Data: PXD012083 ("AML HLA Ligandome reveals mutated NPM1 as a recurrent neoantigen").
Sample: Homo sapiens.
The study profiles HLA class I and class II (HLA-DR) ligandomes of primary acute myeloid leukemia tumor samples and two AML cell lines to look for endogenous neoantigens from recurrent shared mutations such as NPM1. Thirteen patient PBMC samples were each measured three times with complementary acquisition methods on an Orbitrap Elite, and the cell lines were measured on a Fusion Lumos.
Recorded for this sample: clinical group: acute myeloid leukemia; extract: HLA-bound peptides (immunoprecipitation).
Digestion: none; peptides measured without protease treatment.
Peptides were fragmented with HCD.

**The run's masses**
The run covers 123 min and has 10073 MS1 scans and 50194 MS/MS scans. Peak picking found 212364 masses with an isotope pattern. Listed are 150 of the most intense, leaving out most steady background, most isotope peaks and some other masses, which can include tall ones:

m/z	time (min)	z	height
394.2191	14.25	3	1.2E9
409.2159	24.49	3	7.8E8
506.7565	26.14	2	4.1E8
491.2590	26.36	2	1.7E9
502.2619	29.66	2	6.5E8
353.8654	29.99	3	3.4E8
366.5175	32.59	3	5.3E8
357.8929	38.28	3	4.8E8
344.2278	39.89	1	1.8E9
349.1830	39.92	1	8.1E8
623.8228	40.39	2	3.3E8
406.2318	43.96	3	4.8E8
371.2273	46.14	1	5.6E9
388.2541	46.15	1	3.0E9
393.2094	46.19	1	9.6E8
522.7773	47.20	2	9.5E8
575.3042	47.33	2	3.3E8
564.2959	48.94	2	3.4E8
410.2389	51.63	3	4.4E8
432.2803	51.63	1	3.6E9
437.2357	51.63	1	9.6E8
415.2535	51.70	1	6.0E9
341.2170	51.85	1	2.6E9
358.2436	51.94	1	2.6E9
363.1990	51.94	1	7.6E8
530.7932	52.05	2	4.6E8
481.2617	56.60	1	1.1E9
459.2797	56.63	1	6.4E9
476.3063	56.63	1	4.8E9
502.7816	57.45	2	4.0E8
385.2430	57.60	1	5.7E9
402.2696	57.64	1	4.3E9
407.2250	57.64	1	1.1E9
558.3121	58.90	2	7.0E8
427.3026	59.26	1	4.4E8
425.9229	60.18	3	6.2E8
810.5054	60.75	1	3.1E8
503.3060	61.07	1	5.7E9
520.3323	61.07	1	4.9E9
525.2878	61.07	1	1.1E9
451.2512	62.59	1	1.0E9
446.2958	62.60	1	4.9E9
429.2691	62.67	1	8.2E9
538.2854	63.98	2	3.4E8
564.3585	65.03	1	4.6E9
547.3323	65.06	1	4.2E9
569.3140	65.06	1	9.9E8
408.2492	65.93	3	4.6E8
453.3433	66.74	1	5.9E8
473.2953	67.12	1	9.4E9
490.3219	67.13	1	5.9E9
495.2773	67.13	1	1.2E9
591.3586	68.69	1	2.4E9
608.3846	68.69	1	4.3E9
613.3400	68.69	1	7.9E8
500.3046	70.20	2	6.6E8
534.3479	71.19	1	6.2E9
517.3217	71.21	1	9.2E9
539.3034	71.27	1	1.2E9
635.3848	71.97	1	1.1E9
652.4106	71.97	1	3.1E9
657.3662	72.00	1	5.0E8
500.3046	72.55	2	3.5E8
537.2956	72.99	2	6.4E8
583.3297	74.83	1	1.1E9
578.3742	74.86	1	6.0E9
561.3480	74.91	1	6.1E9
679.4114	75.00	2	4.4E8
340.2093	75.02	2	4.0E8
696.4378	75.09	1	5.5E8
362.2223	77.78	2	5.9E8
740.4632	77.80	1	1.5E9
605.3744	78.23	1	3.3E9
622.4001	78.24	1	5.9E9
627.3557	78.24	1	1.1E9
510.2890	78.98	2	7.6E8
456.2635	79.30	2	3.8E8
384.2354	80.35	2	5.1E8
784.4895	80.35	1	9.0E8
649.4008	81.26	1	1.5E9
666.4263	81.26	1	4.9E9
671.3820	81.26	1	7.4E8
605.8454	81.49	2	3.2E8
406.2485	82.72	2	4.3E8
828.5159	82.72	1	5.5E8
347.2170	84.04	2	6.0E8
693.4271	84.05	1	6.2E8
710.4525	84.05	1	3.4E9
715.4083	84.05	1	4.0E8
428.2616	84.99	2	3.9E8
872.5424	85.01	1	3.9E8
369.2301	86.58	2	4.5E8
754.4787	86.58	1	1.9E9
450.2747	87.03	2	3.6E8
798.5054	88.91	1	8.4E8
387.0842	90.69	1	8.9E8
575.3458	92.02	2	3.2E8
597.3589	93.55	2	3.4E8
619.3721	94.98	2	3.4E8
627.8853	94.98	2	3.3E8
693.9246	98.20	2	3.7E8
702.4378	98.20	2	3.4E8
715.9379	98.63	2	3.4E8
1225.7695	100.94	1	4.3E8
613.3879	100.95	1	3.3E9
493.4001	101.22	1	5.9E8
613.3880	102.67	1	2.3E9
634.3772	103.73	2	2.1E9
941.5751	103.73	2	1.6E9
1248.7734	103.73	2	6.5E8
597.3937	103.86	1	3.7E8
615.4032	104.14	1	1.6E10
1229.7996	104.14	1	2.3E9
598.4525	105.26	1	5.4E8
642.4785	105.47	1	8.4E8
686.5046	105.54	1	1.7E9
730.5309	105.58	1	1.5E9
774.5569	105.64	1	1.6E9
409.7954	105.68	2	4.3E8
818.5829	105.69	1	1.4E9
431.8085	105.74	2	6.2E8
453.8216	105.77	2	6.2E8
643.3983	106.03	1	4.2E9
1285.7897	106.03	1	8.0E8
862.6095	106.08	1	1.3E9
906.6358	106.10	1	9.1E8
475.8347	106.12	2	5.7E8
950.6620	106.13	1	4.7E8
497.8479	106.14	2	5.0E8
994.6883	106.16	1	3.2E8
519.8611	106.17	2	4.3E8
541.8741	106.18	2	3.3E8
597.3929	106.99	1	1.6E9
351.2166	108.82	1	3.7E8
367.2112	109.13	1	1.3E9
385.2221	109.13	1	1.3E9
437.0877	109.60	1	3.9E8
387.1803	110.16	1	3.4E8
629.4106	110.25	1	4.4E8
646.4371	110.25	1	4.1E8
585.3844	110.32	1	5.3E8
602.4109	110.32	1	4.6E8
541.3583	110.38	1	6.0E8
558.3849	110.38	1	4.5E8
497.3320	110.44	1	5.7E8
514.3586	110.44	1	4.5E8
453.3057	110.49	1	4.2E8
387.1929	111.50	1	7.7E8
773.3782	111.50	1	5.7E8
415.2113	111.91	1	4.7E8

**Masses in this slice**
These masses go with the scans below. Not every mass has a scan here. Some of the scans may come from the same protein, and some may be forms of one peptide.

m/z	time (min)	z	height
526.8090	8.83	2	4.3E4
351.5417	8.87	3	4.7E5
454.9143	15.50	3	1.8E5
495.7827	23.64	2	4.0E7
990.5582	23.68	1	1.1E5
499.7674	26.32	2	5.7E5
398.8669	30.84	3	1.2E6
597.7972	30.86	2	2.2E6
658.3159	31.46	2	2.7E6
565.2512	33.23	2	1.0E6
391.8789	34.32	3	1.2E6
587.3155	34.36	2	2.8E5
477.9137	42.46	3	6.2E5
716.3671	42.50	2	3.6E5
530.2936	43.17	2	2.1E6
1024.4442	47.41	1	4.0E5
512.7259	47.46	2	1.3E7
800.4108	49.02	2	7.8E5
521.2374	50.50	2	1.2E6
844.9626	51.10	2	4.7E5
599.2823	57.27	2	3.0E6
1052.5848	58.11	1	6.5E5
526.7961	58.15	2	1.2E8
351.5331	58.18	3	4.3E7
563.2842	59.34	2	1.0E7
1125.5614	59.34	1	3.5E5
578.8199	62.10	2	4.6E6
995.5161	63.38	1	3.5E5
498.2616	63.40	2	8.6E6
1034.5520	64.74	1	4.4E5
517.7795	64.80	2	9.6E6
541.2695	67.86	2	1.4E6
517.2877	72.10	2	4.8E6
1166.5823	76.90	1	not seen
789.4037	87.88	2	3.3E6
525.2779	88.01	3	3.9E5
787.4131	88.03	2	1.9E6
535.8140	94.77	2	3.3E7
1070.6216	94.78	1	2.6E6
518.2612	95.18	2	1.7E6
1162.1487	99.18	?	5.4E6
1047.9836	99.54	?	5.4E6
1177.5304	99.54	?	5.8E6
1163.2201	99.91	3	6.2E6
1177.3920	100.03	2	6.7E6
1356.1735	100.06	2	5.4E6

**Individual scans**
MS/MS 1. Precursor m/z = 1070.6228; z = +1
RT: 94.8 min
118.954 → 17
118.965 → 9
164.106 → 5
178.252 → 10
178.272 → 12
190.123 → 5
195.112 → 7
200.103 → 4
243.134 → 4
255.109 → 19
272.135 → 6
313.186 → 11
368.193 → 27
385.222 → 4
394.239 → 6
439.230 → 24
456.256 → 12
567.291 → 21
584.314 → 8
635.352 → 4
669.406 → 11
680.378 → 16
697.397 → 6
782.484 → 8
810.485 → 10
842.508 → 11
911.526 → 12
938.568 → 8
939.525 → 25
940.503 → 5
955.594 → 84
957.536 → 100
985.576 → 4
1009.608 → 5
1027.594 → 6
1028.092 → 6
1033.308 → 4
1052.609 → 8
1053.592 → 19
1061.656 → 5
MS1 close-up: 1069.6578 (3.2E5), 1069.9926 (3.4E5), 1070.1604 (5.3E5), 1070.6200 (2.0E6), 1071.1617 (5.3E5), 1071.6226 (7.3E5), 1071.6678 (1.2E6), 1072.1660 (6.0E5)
Assignment: DRLAQILEL
Probability correct: 99%
Interpreted peaks:
200.103	int AQ
243.134	y2-H2O
272.135	b2
313.186	int LAQ
385.222	b3
439.230	b4-NH3
456.256	b4
567.291	b5-NH3
584.314	b5
669.406	a6
680.378	b6-NH3
697.397	b6
782.484	a7
810.485	b7
911.526	a8
938.568	y8-NH3
939.525	b8
955.594	y8
1052.609	p-H2O
1053.592	p-NH3

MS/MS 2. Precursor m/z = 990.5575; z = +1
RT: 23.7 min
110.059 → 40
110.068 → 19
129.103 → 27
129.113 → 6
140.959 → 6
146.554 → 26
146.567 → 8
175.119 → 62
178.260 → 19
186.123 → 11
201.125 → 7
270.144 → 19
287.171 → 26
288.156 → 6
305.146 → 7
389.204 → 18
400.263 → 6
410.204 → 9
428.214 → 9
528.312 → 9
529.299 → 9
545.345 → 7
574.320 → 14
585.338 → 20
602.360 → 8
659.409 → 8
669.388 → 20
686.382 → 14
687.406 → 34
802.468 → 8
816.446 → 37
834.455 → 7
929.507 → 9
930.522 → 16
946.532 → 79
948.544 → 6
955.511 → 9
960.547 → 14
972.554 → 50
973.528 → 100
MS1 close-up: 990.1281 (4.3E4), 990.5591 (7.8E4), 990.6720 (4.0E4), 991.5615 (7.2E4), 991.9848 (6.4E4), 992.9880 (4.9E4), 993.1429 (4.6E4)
Assignment: STVTGKLER
Probability correct: 99%
Interpreted peaks:
129.113	immonium R
175.119	y1
186.123	int GK
201.125	int TV
287.171	int TGK
288.156	b3
389.204	b4
428.214	b5-H2O
528.312	y4-NH3
545.345	y4
574.320	b6
585.338	y5-NH3
602.360	y5
659.409	a7
669.388	b7-H2O
686.382	y6-NH3
687.406	b7
816.446	b8
972.554	p-H2O
973.528	p-NH3

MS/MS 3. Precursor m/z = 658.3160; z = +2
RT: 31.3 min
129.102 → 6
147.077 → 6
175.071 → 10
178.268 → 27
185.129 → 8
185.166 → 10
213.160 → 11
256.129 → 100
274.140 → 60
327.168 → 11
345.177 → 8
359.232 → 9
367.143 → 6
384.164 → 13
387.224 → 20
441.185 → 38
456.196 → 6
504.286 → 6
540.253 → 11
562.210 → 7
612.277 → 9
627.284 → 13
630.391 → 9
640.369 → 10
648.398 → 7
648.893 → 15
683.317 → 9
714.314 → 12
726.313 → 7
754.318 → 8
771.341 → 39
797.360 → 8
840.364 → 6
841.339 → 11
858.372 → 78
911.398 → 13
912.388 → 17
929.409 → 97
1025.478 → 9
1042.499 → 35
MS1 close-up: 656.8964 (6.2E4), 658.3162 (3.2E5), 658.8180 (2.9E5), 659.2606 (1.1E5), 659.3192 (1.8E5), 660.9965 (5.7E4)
Assignment: SSVIASGSSVGHNN
Probability correct: 99%
Interpreted peaks:
147.077	a2
175.071	b2
185.129	int IA
185.166	int VI-CO
213.160	int VI
256.129	b3-H2O
274.140	b3
359.232	a4
384.164	y3
387.224	b4
441.185	y4
456.196	y10-H2O 2+
540.253	y5
627.284	y6
714.314	y7
754.318	y8-NH3
771.341	y8
840.364	y9-H2O
841.339	y9-NH3
858.372	y9
911.398	y10-H2O
912.388	y10-NH3
929.409	y10
1025.478	y11-NH3
1042.499	y11

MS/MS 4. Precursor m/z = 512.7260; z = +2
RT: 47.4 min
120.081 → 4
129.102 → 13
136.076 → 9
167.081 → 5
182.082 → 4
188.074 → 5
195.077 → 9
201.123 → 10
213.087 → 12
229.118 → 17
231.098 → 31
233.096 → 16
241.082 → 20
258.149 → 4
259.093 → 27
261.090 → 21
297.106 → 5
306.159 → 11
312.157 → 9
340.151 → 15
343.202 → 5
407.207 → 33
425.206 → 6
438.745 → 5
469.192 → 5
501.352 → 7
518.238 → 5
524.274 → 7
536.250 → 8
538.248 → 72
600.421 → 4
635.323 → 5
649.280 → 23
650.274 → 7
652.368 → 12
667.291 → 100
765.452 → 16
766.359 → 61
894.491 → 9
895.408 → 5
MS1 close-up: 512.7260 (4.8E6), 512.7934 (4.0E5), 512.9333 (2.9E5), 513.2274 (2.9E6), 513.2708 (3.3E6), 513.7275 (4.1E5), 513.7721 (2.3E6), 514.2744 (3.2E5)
Assignment: EEVEMTRM
Probability correct: 99%
Interpreted peaks:
201.123	int EV-CO
229.118	int EV
231.098	a2
233.096	int MT
241.082	b2-H2O
259.093	b2
306.159	y2
340.151	b3-H2O
407.207	y3
469.192	b4-H2O
518.238	int EMTR
538.248	y4
649.280	y5-H2O
667.291	y5
766.359	y6
895.408	y7
Apparently also in the isolation window: MEIKVKDY, charge 2, m/z 513.27; its peaks: y1 182.082, b2 261.090, y2 297.106, y3 425.206, y4 524.274, y5 652.368, y6 765.452, y7 894.491

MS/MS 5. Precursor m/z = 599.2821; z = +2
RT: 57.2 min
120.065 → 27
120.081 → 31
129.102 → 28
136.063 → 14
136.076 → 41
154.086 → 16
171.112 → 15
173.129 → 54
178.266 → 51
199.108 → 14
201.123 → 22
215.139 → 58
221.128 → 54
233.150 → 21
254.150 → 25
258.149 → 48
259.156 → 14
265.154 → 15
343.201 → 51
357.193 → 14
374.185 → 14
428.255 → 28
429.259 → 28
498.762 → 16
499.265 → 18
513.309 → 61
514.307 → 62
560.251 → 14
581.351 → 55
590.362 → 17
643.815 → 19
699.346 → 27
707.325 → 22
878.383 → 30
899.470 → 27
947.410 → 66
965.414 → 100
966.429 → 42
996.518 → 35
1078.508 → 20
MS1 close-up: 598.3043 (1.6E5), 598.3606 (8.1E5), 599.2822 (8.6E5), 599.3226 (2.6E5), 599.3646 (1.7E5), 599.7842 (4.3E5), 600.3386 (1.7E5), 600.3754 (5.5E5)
Assignment: KMNDAFGGGSLT
Probability correct: 99%
Interpreted peaks:
120.065	y1
120.081	immonium F
215.139	y2-H2O
233.150	y2
374.185	b3
560.251	b5
707.325	b6
878.383	b9
947.410	b10-H2O
965.414	b10
1078.508	b11

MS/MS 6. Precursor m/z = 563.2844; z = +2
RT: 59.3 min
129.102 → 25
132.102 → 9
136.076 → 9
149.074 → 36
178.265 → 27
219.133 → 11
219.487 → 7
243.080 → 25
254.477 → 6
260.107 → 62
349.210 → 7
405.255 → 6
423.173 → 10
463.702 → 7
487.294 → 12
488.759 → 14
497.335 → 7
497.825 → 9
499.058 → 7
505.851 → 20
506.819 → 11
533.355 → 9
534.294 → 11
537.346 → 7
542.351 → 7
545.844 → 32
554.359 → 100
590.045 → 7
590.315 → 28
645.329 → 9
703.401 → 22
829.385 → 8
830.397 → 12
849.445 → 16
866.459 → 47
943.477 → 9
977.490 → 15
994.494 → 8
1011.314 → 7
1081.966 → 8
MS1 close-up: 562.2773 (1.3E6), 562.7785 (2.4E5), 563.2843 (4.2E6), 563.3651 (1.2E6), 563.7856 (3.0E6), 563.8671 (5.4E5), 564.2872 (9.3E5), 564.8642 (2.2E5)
Assignment: MQYLKENSL
Probability correct: 99%
Interpreted peaks:
132.102	y1
136.076	immonium Y
219.133	y2
243.080	b2-NH3
260.107	b2
423.173	b3
488.759	y8-H2O 2+
534.294	int YLKE
590.315	y5
703.401	y6
849.445	y7-NH3
866.459	y7
977.490	y8-NH3

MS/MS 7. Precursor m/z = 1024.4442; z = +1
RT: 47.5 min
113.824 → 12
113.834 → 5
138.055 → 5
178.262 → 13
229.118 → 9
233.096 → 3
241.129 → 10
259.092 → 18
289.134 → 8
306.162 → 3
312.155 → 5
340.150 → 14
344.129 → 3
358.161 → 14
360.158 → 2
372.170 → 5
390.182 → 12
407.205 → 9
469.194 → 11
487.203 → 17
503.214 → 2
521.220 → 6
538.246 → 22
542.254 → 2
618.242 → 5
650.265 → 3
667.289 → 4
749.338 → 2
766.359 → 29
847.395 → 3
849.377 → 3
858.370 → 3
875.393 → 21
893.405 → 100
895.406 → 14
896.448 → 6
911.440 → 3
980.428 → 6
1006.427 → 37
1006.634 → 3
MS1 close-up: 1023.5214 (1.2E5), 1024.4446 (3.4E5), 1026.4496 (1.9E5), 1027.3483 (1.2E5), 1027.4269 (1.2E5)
Same neutral mass as scan 4, in a different charge state and at about the same time. Shared peaks include that scan's b2, y2, y3, y4, y5, y6 and y7.
Assignment: EEVEMTRM
Probability correct: 99%
Interpreted peaks:
229.118	int EV
233.096	int MT
259.092	b2
306.162	y2
358.161	b3
360.158	int VEM
407.205	y3
469.194	b4-H2O
487.203	b4
521.220	y4-NH3
538.246	y4
618.242	b5
650.265	y5-NH3
667.289	y5
749.338	y6-NH3
766.359	y6
847.395	a7
858.370	b7-NH3
875.393	b7
895.406	y7
1006.427	p-H2O

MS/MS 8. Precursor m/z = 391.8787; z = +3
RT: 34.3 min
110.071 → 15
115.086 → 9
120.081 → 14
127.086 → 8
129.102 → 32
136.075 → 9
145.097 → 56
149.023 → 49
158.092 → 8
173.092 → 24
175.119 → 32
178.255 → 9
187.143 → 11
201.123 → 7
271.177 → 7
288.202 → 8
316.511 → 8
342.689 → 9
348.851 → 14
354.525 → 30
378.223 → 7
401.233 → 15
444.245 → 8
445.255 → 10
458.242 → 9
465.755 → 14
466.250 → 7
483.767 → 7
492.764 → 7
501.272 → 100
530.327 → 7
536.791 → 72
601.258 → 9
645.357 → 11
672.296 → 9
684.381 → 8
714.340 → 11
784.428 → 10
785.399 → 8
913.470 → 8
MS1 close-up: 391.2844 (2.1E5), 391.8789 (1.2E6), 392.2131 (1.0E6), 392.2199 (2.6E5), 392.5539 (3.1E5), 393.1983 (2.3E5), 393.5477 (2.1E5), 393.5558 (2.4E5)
Assignment: TAAERDEILR
Probability correct: 99%
Interpreted peaks:
145.097	a2
158.092	y1-NH3
173.092	b2
175.119	y1
271.177	y2-NH3
288.202	y2
401.233	y6 2+
465.755	y7 2+
492.764	y8-NH3 2+
501.272	y8 2+
530.327	y4
536.791	y9 2+
645.357	y5
784.428	y6-NH3
913.470	y7-NH3

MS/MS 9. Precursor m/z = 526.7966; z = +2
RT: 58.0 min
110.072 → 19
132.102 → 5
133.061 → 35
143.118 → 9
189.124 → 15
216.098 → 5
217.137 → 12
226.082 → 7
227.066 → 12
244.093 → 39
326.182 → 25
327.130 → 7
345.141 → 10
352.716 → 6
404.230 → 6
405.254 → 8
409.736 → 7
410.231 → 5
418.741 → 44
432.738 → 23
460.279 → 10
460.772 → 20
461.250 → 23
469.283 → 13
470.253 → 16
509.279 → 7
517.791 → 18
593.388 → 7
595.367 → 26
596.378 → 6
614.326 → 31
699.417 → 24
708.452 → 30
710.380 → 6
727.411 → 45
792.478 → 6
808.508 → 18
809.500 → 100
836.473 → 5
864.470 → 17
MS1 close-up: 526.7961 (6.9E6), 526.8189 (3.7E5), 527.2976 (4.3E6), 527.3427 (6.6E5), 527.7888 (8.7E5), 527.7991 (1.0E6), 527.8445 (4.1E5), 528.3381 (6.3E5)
Assignment: DQTIRIHGL
Probability correct: 99%
Interpreted peaks:
110.072	immonium H
132.102	y1
189.124	y2
216.098	a2
226.082	b2-H2O
227.066	b2-NH3
244.093	b2
326.182	y3
327.130	b3-H2O
345.141	b3
405.254	y7 2+
432.738	b7 2+
460.279	y8-H2O 2+
460.772	y8-NH3 2+
461.250	b8 2+
469.283	y8 2+
517.791	p-H2O 2+
595.367	y5
614.326	b5
699.417	a6
708.452	y6
710.380	b6-NH3
727.411	b6
792.478	y7-NH3
809.500	y7
836.473	a7
864.470	b7

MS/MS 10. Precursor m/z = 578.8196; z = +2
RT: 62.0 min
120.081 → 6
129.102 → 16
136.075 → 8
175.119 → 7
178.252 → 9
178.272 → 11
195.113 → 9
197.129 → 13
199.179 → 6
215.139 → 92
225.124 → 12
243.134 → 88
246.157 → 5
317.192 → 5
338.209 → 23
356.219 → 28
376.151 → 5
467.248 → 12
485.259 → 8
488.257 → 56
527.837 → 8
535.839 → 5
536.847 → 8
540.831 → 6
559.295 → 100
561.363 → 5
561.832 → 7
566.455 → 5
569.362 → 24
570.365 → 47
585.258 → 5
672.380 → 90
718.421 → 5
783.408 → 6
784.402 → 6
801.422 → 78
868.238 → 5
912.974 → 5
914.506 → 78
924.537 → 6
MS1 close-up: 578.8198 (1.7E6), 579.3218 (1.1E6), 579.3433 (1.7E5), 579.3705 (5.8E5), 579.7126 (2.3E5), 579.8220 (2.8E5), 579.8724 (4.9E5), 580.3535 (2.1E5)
Assignment: EILELAGNAAR
Probability correct: 99%
Interpreted peaks:
175.119	y1
215.139	a2
225.124	b2-H2O
243.134	b2
246.157	y2
317.192	y3
338.209	b3-H2O
356.219	b3
467.248	b4-H2O
485.259	b4
488.257	y5
559.295	y6
672.380	y7
783.408	y8-H2O
784.402	y8-NH3
801.422	y8
914.506	y9

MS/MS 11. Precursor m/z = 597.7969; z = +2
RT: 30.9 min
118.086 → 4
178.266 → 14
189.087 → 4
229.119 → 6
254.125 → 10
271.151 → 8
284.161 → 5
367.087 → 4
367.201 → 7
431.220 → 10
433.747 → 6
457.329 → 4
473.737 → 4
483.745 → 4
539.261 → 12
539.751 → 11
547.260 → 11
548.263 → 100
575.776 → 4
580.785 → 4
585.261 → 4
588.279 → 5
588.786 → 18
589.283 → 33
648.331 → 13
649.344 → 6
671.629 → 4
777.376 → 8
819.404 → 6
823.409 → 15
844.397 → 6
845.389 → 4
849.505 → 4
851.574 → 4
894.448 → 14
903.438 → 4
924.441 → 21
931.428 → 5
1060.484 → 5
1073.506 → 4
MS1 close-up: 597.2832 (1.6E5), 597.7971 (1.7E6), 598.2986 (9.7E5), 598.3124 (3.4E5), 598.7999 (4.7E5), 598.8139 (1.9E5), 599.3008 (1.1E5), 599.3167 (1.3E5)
Assignment: NRFEGTRSEV
Probability correct: 99%
Interpreted peaks:
118.086	y1
229.119	y2-H2O
254.125	b2-NH3
271.151	b2
431.220	b7 2+
539.261	b9 2+
547.260	b4
588.786	p-H2O 2+
589.283	p-NH3 2+
648.331	y6
777.376	y7
844.397	b7-NH3
924.441	y8
1060.484	b9-NH3

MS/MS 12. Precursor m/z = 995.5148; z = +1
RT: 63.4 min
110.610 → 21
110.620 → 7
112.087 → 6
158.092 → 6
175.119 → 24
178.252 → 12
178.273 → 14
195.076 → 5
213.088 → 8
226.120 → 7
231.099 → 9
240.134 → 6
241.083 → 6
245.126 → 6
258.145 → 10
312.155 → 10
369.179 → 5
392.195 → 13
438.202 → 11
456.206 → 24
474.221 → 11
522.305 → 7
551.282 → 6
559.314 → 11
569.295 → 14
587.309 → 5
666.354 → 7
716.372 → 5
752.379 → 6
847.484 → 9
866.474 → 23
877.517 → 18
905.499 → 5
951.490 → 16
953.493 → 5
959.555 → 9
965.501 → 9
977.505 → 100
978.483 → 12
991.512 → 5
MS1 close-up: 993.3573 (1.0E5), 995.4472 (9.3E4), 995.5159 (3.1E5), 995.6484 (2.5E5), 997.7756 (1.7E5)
Assignment: ETVGSIFSR
Probability correct: 99%
Interpreted peaks:
112.087	immonium R-NH3
175.119	y1
231.099	b2
240.134	int TVG-H2O
258.145	int TVG
369.179	b4-H2O
456.206	b5-H2O
474.221	b5
522.305	y4
559.314	a6
569.295	b6-H2O
587.309	b6
666.354	y6
716.372	b7-H2O
866.474	y8
977.505	p-H2O
978.483	p-NH3

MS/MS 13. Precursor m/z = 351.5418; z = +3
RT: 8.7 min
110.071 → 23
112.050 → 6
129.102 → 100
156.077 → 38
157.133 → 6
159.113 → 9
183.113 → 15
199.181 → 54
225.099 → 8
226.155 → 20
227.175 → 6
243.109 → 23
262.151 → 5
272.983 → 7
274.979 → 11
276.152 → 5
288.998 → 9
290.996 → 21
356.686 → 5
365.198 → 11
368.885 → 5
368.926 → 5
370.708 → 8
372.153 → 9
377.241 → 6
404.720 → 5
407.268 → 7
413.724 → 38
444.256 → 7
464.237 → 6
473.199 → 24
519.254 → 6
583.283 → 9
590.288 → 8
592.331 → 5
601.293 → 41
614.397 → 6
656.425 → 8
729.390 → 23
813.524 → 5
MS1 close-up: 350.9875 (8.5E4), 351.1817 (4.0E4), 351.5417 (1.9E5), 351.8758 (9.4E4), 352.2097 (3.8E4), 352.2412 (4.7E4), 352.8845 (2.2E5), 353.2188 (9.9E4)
Assignment: LLPKKTESH
Probability correct: 99%
Interpreted peaks:
110.071	immonium H
156.077	y1
199.181	a2
225.099	y2-H2O
226.155	int PK
227.175	b2
243.109	y2
276.152	y7 3+
356.686	y6-NH3 2+
365.198	y6 2+
372.153	y3
404.720	y7-H2O 2+
413.724	y7 2+
473.199	y4
583.283	y5-H2O
601.293	y5
729.390	y6

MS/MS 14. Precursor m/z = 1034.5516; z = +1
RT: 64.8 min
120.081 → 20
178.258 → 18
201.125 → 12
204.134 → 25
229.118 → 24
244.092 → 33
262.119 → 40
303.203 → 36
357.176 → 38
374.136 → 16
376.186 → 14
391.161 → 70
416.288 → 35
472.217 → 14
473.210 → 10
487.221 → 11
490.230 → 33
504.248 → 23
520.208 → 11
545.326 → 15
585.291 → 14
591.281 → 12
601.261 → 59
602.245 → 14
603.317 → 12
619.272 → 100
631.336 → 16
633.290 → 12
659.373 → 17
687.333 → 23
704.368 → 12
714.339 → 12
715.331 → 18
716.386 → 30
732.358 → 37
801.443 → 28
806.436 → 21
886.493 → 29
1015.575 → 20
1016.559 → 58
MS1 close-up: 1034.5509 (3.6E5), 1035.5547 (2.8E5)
Assignment: EVFNELVGK
Probability correct: 99%
Interpreted peaks:
120.081	immonium F
201.125	a2
204.134	y2
229.118	b2
244.092	int NE
262.119	int FN
303.203	y3
357.176	int NEL
376.186	b3
391.161	int FNE
416.288	y4
472.217	b4-H2O
490.230	b4
504.248	int FNEL
545.326	y5
591.281	a5
601.261	b5-H2O
602.245	b5-NH3
619.272	b5
659.373	y6
714.339	b6-H2O
715.331	b6-NH3
732.358	b6
806.436	y7

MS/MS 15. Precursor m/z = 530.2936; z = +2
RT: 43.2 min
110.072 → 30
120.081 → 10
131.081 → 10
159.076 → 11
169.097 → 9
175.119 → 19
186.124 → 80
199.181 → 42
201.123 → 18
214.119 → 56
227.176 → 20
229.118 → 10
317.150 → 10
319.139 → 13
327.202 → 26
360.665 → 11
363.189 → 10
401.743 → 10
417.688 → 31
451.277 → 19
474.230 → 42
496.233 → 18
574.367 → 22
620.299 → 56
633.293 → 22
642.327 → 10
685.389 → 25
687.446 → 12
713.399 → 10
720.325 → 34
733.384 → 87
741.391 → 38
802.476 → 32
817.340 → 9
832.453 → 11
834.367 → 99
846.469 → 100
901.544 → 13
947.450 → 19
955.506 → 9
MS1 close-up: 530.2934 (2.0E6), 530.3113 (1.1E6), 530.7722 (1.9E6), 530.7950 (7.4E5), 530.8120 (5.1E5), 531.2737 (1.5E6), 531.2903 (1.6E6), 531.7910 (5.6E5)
Assignment: NVIISSAAER
Probability correct: 99%
Interpreted peaks:
131.081	int SA-CO
159.076	int SA
175.119	y1
186.124	a2
201.123	int IS
214.119	b2
327.202	b3
620.299	y6
685.389	b7
733.384	y7
846.469	y8
Apparently also in the isolation window: ILNSHCFAR, charge 2, m/z 530.77; its peaks: b2 227.176, y4 496.233, y5 633.293, y6 720.325, y7 834.367, y8 947.450

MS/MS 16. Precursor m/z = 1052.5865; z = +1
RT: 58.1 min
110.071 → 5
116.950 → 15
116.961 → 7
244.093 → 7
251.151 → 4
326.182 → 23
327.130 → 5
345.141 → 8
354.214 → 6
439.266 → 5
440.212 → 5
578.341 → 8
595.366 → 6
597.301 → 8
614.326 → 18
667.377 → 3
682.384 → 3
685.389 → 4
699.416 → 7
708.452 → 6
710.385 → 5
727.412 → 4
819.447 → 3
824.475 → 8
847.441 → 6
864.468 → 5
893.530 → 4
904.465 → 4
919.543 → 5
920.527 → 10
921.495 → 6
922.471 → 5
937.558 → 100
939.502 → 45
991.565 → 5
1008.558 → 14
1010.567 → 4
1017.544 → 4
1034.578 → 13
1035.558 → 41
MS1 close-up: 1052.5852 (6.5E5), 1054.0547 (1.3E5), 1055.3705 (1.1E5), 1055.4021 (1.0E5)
The same neutral mass as scan 9, in a different charge state and at about the same time. The peaks in common include scan 9's b2, b3, b5, b6, b7, y3, y5 and y6.
Assignment: DQTIRIHGL
Probability correct: 99%
Interpreted peaks:
110.071	immonium H
244.093	b2
251.151	int IH
326.182	y3
345.141	b3
439.266	y4
440.212	b4-H2O
578.341	y5-NH3
595.366	y5
597.301	b5-NH3
614.326	b5
699.416	a6
708.452	y6
710.385	b6-NH3
727.412	b6
847.441	b7-NH3
864.468	b7
904.465	b8-NH3
919.543	y8-H2O
920.527	y8-NH3
921.495	b8
937.558	y8
1034.578	p-H2O
1035.558	p-NH3

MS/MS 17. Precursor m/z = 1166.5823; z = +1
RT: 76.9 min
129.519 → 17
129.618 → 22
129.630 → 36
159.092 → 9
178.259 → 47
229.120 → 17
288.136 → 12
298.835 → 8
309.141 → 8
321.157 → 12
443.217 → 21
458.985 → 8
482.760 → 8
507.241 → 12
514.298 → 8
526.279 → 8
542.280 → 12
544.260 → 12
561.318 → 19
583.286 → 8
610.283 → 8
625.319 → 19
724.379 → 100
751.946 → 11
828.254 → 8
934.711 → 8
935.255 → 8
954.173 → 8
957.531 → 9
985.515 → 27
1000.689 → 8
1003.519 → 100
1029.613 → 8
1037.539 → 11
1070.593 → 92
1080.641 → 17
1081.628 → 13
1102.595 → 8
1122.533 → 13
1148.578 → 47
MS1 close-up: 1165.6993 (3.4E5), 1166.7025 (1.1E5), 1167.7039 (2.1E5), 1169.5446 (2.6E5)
Assignment: EVVDVTWRY
Probability correct: 99%
Interpreted peaks:
159.092	immonium W
229.120	b2
443.217	b4
542.280	b5
625.319	y4
724.379	y5
985.515	b8
1037.539	y8
1148.578	p-H2O

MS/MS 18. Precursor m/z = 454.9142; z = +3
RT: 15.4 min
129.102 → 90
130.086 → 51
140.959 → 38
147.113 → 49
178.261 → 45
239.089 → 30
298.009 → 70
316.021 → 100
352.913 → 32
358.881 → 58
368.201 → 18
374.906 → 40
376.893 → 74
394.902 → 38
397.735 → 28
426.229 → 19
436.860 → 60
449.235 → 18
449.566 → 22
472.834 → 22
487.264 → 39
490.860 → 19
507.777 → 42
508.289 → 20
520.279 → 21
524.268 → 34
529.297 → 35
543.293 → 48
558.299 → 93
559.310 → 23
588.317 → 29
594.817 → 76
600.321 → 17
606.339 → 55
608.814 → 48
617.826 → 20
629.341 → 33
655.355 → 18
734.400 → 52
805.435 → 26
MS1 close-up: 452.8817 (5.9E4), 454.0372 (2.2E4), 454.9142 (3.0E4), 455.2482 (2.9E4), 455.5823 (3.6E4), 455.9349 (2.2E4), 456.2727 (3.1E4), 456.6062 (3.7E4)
Assignment: SRVGSAAQTRAMK
Probability correct: 99%
Interpreted peaks:
129.102	y1-H2O
130.086	y1-NH3
147.113	y1
449.235	p-NH3 3+
449.566	p-NH3 3+ iso1
487.264	b5
507.777	b10 2+
543.293	b11 2+
558.299	b6
606.339	y5
608.814	b12 2+
629.341	b7
734.400	y6
805.435	y7

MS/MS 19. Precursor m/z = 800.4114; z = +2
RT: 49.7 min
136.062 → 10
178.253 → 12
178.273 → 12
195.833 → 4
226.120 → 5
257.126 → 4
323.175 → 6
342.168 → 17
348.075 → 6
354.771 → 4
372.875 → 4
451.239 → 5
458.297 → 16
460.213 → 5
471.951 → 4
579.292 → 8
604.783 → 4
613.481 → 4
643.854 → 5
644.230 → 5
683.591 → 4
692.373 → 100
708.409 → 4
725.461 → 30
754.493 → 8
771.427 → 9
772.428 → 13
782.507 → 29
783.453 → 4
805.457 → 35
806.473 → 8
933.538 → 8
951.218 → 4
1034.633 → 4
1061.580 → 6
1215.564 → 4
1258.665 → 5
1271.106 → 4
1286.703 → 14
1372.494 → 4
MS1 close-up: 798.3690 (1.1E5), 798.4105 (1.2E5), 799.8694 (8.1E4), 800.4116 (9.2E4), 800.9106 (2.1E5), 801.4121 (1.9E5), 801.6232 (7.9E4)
Assignment: ESPPQQQPPRLPPE
Probability correct: 90%
Interpreted peaks:
226.120	int PQ
257.126	int QQ
323.175	int PPQ
342.168	y3
579.292	int PPQQQ
643.854	y11 2+
692.373	y12 2+
708.409	y6
805.457	y7
933.538	y8
1061.580	y9
1258.665	b11
1286.703	y11

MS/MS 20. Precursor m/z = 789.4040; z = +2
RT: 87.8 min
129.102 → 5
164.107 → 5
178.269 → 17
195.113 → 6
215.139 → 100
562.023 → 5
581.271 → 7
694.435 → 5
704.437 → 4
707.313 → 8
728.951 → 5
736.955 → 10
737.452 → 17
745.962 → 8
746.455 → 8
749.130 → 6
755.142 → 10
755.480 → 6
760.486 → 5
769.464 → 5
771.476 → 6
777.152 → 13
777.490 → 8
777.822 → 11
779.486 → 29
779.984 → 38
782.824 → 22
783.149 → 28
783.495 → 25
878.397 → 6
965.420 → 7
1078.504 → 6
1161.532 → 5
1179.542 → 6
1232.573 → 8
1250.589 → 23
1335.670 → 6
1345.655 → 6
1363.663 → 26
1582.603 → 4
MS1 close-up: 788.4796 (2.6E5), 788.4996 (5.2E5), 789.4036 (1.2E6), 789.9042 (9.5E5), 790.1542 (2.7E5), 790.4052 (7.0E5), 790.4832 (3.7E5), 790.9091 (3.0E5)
Against scan 5, this peptide measures about 380.24 Da heavier. The peaks in common include scan 5's b6, b9, b10 and b11.
Assignment: KMNDAFGGGSLTALPV
Probability correct: 90%
Interpreted peaks:
215.139	y2
581.271	b12-H2O 2+
707.313	b6
878.397	b9
965.420	b10
1078.504	b11
1161.532	b12-H2O
1179.542	b12
1232.573	b13-H2O
1250.589	b13
1335.670	a14
1345.655	b14-H2O
1363.663	b14

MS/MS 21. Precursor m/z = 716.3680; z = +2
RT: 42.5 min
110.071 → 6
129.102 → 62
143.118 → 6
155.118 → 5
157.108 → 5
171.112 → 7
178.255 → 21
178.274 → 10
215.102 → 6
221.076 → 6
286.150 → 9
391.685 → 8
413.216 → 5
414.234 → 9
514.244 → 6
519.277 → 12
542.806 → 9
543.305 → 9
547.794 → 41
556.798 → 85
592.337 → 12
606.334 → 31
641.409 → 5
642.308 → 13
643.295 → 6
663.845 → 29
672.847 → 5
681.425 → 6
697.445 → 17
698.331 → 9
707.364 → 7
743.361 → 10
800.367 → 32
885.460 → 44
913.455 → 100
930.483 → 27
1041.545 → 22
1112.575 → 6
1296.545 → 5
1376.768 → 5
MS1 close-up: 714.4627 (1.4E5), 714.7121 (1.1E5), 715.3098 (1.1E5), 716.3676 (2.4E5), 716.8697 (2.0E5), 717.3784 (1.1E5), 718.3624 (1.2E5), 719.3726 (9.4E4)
Assignment: REPMQTGIKAVDS
Probability correct: 99%
Interpreted peaks:
143.118	int GI-CO
171.112	int GI
215.102	int VD
221.076	y2
286.150	b2
391.685	b7-H2O 2+
414.234	int KAVD
514.244	b4
519.277	y5
547.794	b10-H2O 2+
556.798	b10 2+
606.334	b11 2+
642.308	b5
663.845	b12 2+
707.364	p-H2O 2+
743.361	b6
800.367	b7
885.460	a8
913.455	b8
1041.545	b9
1112.575	b10

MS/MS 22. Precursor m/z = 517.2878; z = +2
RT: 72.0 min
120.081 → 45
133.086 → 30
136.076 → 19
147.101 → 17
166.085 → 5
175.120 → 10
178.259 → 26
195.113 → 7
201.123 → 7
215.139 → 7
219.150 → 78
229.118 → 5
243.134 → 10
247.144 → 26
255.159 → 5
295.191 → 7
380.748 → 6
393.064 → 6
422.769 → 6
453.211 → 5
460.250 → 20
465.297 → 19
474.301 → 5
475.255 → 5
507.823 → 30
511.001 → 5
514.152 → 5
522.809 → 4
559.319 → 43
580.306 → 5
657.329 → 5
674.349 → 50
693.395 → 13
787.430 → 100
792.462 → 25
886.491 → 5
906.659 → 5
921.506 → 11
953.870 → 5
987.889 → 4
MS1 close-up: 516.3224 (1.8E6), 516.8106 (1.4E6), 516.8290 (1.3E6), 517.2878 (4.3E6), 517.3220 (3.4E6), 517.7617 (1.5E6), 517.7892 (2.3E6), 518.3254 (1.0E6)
Assignment: FVIDVGVER
Probability correct: 99%
Interpreted peaks:
120.081	immonium F
175.120	y1
201.123	int ID-CO
219.150	a2
229.118	int ID
247.144	b2
460.250	y4
475.255	b4
559.319	y5
674.349	y6
787.430	y7
886.491	y8

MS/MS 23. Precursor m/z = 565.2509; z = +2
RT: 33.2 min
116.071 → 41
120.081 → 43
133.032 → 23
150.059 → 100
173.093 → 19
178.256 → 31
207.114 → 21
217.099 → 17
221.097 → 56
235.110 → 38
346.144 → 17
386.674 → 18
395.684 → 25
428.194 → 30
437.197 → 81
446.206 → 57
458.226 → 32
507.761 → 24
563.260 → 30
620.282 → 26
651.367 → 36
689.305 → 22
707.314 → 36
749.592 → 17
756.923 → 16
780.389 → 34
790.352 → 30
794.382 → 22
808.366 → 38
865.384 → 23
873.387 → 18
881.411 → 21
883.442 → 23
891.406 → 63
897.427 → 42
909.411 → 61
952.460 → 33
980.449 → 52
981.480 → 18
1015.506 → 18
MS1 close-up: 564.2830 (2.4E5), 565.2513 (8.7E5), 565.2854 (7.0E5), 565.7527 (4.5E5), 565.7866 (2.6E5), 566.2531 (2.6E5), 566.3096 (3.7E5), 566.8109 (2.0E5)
Assignment: QRYDGSTTAM
Probability correct: 99%
Interpreted peaks:
150.059	y1
173.093	int TA
221.097	y2
395.684	b7-H2O 2+
446.206	b8-H2O 2+
563.260	b4
620.282	b5
689.305	b6-H2O
707.314	b6
790.352	b7-H2O
808.366	b7
881.411	a8
891.406	b8-H2O
909.411	b8
980.449	b9

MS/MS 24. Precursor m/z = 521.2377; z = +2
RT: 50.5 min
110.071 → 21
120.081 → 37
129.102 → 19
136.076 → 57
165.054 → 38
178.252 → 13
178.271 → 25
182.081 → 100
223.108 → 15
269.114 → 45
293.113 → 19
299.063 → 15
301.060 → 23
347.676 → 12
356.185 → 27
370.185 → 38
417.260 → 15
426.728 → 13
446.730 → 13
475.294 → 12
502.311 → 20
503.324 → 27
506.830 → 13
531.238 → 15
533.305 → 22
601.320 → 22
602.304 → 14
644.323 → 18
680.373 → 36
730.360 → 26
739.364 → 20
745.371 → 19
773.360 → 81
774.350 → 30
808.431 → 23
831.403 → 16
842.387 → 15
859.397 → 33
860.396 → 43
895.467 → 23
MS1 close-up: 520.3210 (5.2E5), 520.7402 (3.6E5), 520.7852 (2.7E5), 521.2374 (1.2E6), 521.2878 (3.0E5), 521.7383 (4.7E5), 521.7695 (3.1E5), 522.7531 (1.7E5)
Assignment: NERMLESY
Probability correct: 95%
Interpreted peaks:
136.076	immonium Y
182.081	y1
269.114	y2
531.238	b4
644.323	b5
745.371	a6
773.360	b6
842.387	b7-H2O
860.396	b7

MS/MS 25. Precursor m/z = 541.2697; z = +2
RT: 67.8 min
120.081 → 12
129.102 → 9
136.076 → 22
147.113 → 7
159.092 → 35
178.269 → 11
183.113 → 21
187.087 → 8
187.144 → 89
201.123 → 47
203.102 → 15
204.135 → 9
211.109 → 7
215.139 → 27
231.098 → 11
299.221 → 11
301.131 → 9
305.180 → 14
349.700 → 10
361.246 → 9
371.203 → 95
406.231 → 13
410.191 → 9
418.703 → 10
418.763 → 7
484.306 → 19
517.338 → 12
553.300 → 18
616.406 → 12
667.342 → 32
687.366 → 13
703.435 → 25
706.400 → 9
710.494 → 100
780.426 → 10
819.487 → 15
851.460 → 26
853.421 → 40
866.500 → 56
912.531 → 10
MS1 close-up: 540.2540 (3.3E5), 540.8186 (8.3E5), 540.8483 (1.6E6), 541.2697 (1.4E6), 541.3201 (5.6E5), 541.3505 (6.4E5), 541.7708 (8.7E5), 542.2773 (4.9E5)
Assignment: EVWNFTTGK
Probability correct: 99%
Interpreted peaks:
120.081	immonium F
129.102	y1-H2O
147.113	y1
159.092	immonium W
201.123	a2
204.135	y2
211.109	b2-H2O
305.180	y3
406.231	y4
418.703	y7-NH3 2+
553.300	y5
667.342	y6
853.421	y7

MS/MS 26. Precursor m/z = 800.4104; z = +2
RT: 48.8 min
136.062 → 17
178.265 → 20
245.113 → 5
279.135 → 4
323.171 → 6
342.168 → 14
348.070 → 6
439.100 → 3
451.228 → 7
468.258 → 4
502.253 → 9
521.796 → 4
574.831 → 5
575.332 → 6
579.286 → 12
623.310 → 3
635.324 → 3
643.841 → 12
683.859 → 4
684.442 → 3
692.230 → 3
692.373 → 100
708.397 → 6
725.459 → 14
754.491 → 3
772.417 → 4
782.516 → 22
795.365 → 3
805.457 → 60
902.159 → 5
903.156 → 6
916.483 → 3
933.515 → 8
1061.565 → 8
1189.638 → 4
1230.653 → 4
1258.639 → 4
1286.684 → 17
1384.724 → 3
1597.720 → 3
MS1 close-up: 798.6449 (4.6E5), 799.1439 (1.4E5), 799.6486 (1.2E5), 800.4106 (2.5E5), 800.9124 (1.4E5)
The same precursor as scan 19. The peaks in common include scan 19's b11, y3, y6, y7, y9, y11, y11 2+ and y12 2+.
Assignment: ESPPQQQPPRLPPE
Probability correct: 99%
Interpreted peaks:
245.113	y2
323.171	int PPQ
342.168	y3
451.228	int PPQQ
579.286	int PPQQQ
635.324	y11-NH3 2+
643.841	y11 2+
683.859	y12-NH3 2+
692.373	y12 2+
708.397	y6
795.365	b7
805.457	y7
916.483	y8-NH3
933.515	y8
1061.565	y9
1189.638	y10
1230.653	a11
1258.639	b11
1286.684	y11

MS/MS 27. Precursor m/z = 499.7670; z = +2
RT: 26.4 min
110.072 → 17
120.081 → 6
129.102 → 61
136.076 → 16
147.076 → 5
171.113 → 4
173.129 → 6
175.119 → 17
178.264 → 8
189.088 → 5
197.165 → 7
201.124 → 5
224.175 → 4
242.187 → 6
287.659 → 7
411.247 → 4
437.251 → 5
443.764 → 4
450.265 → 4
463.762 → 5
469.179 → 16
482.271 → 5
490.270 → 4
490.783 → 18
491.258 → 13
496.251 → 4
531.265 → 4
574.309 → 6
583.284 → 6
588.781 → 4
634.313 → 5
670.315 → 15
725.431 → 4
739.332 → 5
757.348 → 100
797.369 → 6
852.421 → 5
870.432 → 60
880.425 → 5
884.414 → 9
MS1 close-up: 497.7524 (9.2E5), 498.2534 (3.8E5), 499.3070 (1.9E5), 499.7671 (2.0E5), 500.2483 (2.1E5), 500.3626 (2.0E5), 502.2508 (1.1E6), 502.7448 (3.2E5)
Assignment: KLSSSFSSR
Probability correct: 99%
Interpreted peaks:
120.081	immonium F
173.129	int LS-CO
175.119	y1
201.124	int LS
224.175	b2-H2O
242.187	b2
491.258	p-NH3 2+
496.251	y4
583.284	y5
670.315	y6
739.332	y7-H2O
757.348	y7
852.421	y8-H2O
870.432	y8

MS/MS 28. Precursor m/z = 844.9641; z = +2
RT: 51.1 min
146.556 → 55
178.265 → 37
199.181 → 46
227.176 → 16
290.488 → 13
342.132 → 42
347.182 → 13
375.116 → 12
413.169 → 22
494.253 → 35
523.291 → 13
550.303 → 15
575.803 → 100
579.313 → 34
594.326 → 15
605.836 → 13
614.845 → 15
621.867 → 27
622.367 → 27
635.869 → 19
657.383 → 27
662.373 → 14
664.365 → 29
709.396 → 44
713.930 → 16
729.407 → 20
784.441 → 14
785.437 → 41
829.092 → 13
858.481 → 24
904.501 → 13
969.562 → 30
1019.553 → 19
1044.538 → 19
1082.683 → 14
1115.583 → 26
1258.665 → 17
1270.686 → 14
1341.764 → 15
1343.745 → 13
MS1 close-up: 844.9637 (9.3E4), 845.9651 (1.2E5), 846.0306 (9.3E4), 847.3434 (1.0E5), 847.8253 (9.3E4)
Assignment: IIGDRQTGKTSIAIDT
Probability correct: 80%
Interpreted peaks:
199.181	a2
227.176	b2
579.313	b11 2+
635.869	b12 2+
662.373	b13-H2O 2+
784.441	b7
785.437	b15 2+
969.562	b9
1270.686	b12
1341.764	b13

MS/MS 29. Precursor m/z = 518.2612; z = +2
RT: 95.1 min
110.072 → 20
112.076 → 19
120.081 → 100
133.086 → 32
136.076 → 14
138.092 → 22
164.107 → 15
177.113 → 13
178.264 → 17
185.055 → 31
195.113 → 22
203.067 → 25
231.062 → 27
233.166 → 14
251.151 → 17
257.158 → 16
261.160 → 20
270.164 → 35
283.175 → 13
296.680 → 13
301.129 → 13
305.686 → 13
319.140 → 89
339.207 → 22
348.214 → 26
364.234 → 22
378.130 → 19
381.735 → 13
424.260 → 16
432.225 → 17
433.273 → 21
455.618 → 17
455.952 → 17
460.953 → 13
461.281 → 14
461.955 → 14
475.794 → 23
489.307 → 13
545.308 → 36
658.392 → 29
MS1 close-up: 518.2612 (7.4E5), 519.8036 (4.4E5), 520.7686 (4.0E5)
Assignment: DDFLLIHY
Probability correct: 99%
Interpreted peaks:
110.072	immonium H
120.081	immonium F
136.076	immonium Y
203.067	a2
231.062	b2
233.166	int FL-CO
251.151	int IH
261.160	int FL
301.129	y2-H2O
319.140	y2
364.234	int LIH
378.130	b3
432.225	y3
545.308	y4
658.392	y5

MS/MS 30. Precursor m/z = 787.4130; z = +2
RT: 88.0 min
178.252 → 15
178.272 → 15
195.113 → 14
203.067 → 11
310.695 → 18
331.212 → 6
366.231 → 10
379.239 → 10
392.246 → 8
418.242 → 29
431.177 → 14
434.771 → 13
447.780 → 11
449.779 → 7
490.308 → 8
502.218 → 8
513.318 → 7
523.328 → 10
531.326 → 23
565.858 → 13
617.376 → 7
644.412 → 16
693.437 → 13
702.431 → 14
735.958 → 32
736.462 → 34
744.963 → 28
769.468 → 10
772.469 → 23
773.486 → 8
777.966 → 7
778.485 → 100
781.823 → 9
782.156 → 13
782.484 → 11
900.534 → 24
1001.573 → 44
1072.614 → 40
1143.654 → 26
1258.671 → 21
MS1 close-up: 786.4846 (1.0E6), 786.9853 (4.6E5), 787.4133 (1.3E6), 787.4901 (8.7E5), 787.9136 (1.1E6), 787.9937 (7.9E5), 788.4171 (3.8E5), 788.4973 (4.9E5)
Assignment: SDLDAATQQLLSRGV
Probability correct: 99%
Interpreted peaks:
203.067	b2
331.212	y3
418.242	y4
431.177	b4
502.218	b5
513.318	y5-H2O
531.326	y5
644.412	y6
772.469	y7
900.534	y8
1001.573	y9
1072.614	y10
1143.654	y11
1258.671	y12

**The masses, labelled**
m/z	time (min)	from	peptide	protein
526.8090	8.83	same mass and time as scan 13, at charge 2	LLPKKTESH	H2AC4 (or a close relative)
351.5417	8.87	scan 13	LLPKKTESH	H2AC4 (or a close relative)
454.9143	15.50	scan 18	SRVGSAAQTRAMK	ATP5F1A
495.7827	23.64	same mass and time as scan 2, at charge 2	STVTGKLER	SMU1
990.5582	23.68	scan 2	STVTGKLER	SMU1
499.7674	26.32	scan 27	KLSSSFSSR	BAZ1A
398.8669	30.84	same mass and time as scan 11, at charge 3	NRFEGTRSEV	ARHGAP10 (or a close relative)
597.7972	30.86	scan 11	NRFEGTRSEV	ARHGAP10 (or a close relative)
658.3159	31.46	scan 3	SSVIASGSSVGHNN	CARM1
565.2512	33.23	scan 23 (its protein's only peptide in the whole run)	QRYDGSTTAM	WWOX (rests on one peptide)
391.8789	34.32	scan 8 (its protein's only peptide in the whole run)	TAAERDEILR	CHCHD7 (rests on one peptide)
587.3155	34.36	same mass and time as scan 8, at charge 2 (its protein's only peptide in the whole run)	TAAERDEILR	CHCHD7 (rests on one peptide)
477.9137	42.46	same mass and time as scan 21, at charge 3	REPMQTGIKAVDS	ATP5F1A
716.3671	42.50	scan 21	REPMQTGIKAVDS	ATP5F1A
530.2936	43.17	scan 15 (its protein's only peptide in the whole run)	NVIISSAAER	RPP30 (rests on one peptide)
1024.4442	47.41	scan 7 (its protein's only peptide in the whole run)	EEVEMTRM	PMPCA (rests on one peptide)
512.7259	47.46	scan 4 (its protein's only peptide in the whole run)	EEVEMTRM	PMPCA (rests on one peptide)
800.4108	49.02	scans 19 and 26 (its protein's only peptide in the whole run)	ESPPQQQPPRLPPE	FURIN (rests on one peptide)
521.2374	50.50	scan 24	NERMLESY	CARM1
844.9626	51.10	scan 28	IIGDRQTGKTSIAIDT (uncertain)	ATP5F1A, if the peptide is right
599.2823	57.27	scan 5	KMNDAFGGGSLT	ATP5F1A
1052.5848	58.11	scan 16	DQTIRIHGL	SMU1
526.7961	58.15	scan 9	DQTIRIHGL	SMU1
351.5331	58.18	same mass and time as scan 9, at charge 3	DQTIRIHGL	SMU1
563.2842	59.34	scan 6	MQYLKENSL	SMU1
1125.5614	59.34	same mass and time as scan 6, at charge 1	MQYLKENSL	SMU1
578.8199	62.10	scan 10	EILELAGNAAR	H2AC4 (or a close relative)
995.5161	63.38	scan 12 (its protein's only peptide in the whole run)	ETVGSIFSR	MRPS23 (rests on one peptide)
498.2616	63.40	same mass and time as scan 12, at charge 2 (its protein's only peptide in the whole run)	ETVGSIFSR	MRPS23 (rests on one peptide)
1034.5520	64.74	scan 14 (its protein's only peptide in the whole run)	EVFNELVGK	ITGB1 (rests on one peptide)
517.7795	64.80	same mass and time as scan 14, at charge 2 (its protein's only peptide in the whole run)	EVFNELVGK	ITGB1 (rests on one peptide)
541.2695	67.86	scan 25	EVWNFTTGK	SMU1
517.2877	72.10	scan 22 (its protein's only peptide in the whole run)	FVIDVGVER	DHX32 (rests on one peptide)
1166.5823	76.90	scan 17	EVVDVTWRY	NGLY1
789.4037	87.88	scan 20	KMNDAFGGGSLTALPV	ATP5F1A
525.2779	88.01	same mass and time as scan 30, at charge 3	SDLDAATQQLLSRGV	ATP5F1A
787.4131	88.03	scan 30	SDLDAATQQLLSRGV	ATP5F1A
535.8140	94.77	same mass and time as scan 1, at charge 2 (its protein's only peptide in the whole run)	DRLAQILEL	EFR3A (rests on one peptide)
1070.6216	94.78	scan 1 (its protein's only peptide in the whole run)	DRLAQILEL	EFR3A (rests on one peptide)
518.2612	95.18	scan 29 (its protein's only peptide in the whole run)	DDFLLIHY	RNF144A (rests on one peptide)
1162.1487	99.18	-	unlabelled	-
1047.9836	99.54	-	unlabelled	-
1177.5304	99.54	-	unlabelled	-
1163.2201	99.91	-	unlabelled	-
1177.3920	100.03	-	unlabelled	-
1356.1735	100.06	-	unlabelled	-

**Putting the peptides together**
- Scans 2, 6, 9, 16 and 25: 4 peptides of WD40 repeat-containing protein SMU1 (SMU1, Q2TAY7). These scans cover residues 15-23, 239-247, 328-336 and 470-478 of its 513 residues.
- Scans 3 and 24: 2 peptides of Histone-arginine methyltransferase CARM1 (CARM1, Q86X55). These scans cover residues 265-272 and 521-534 of its 608 residues.
- Scans 5, 18, 20, 21 and 30: 5 peptides of ATP synthase F(1) complex subunit alpha, mitochondrial (ATP5F1A, P25705). These scans cover residues 186-198, 354-369, 415-427 and 451-465 of its 553 residues. Scan 28 may belong here too.
- Scans 10 and 13: 2 peptides of Histone H2A type 1-B/E (H2AC4, P04908). These scans cover residues 62-72 and 116-124 of its 130 residues. Each could also come from a close relative.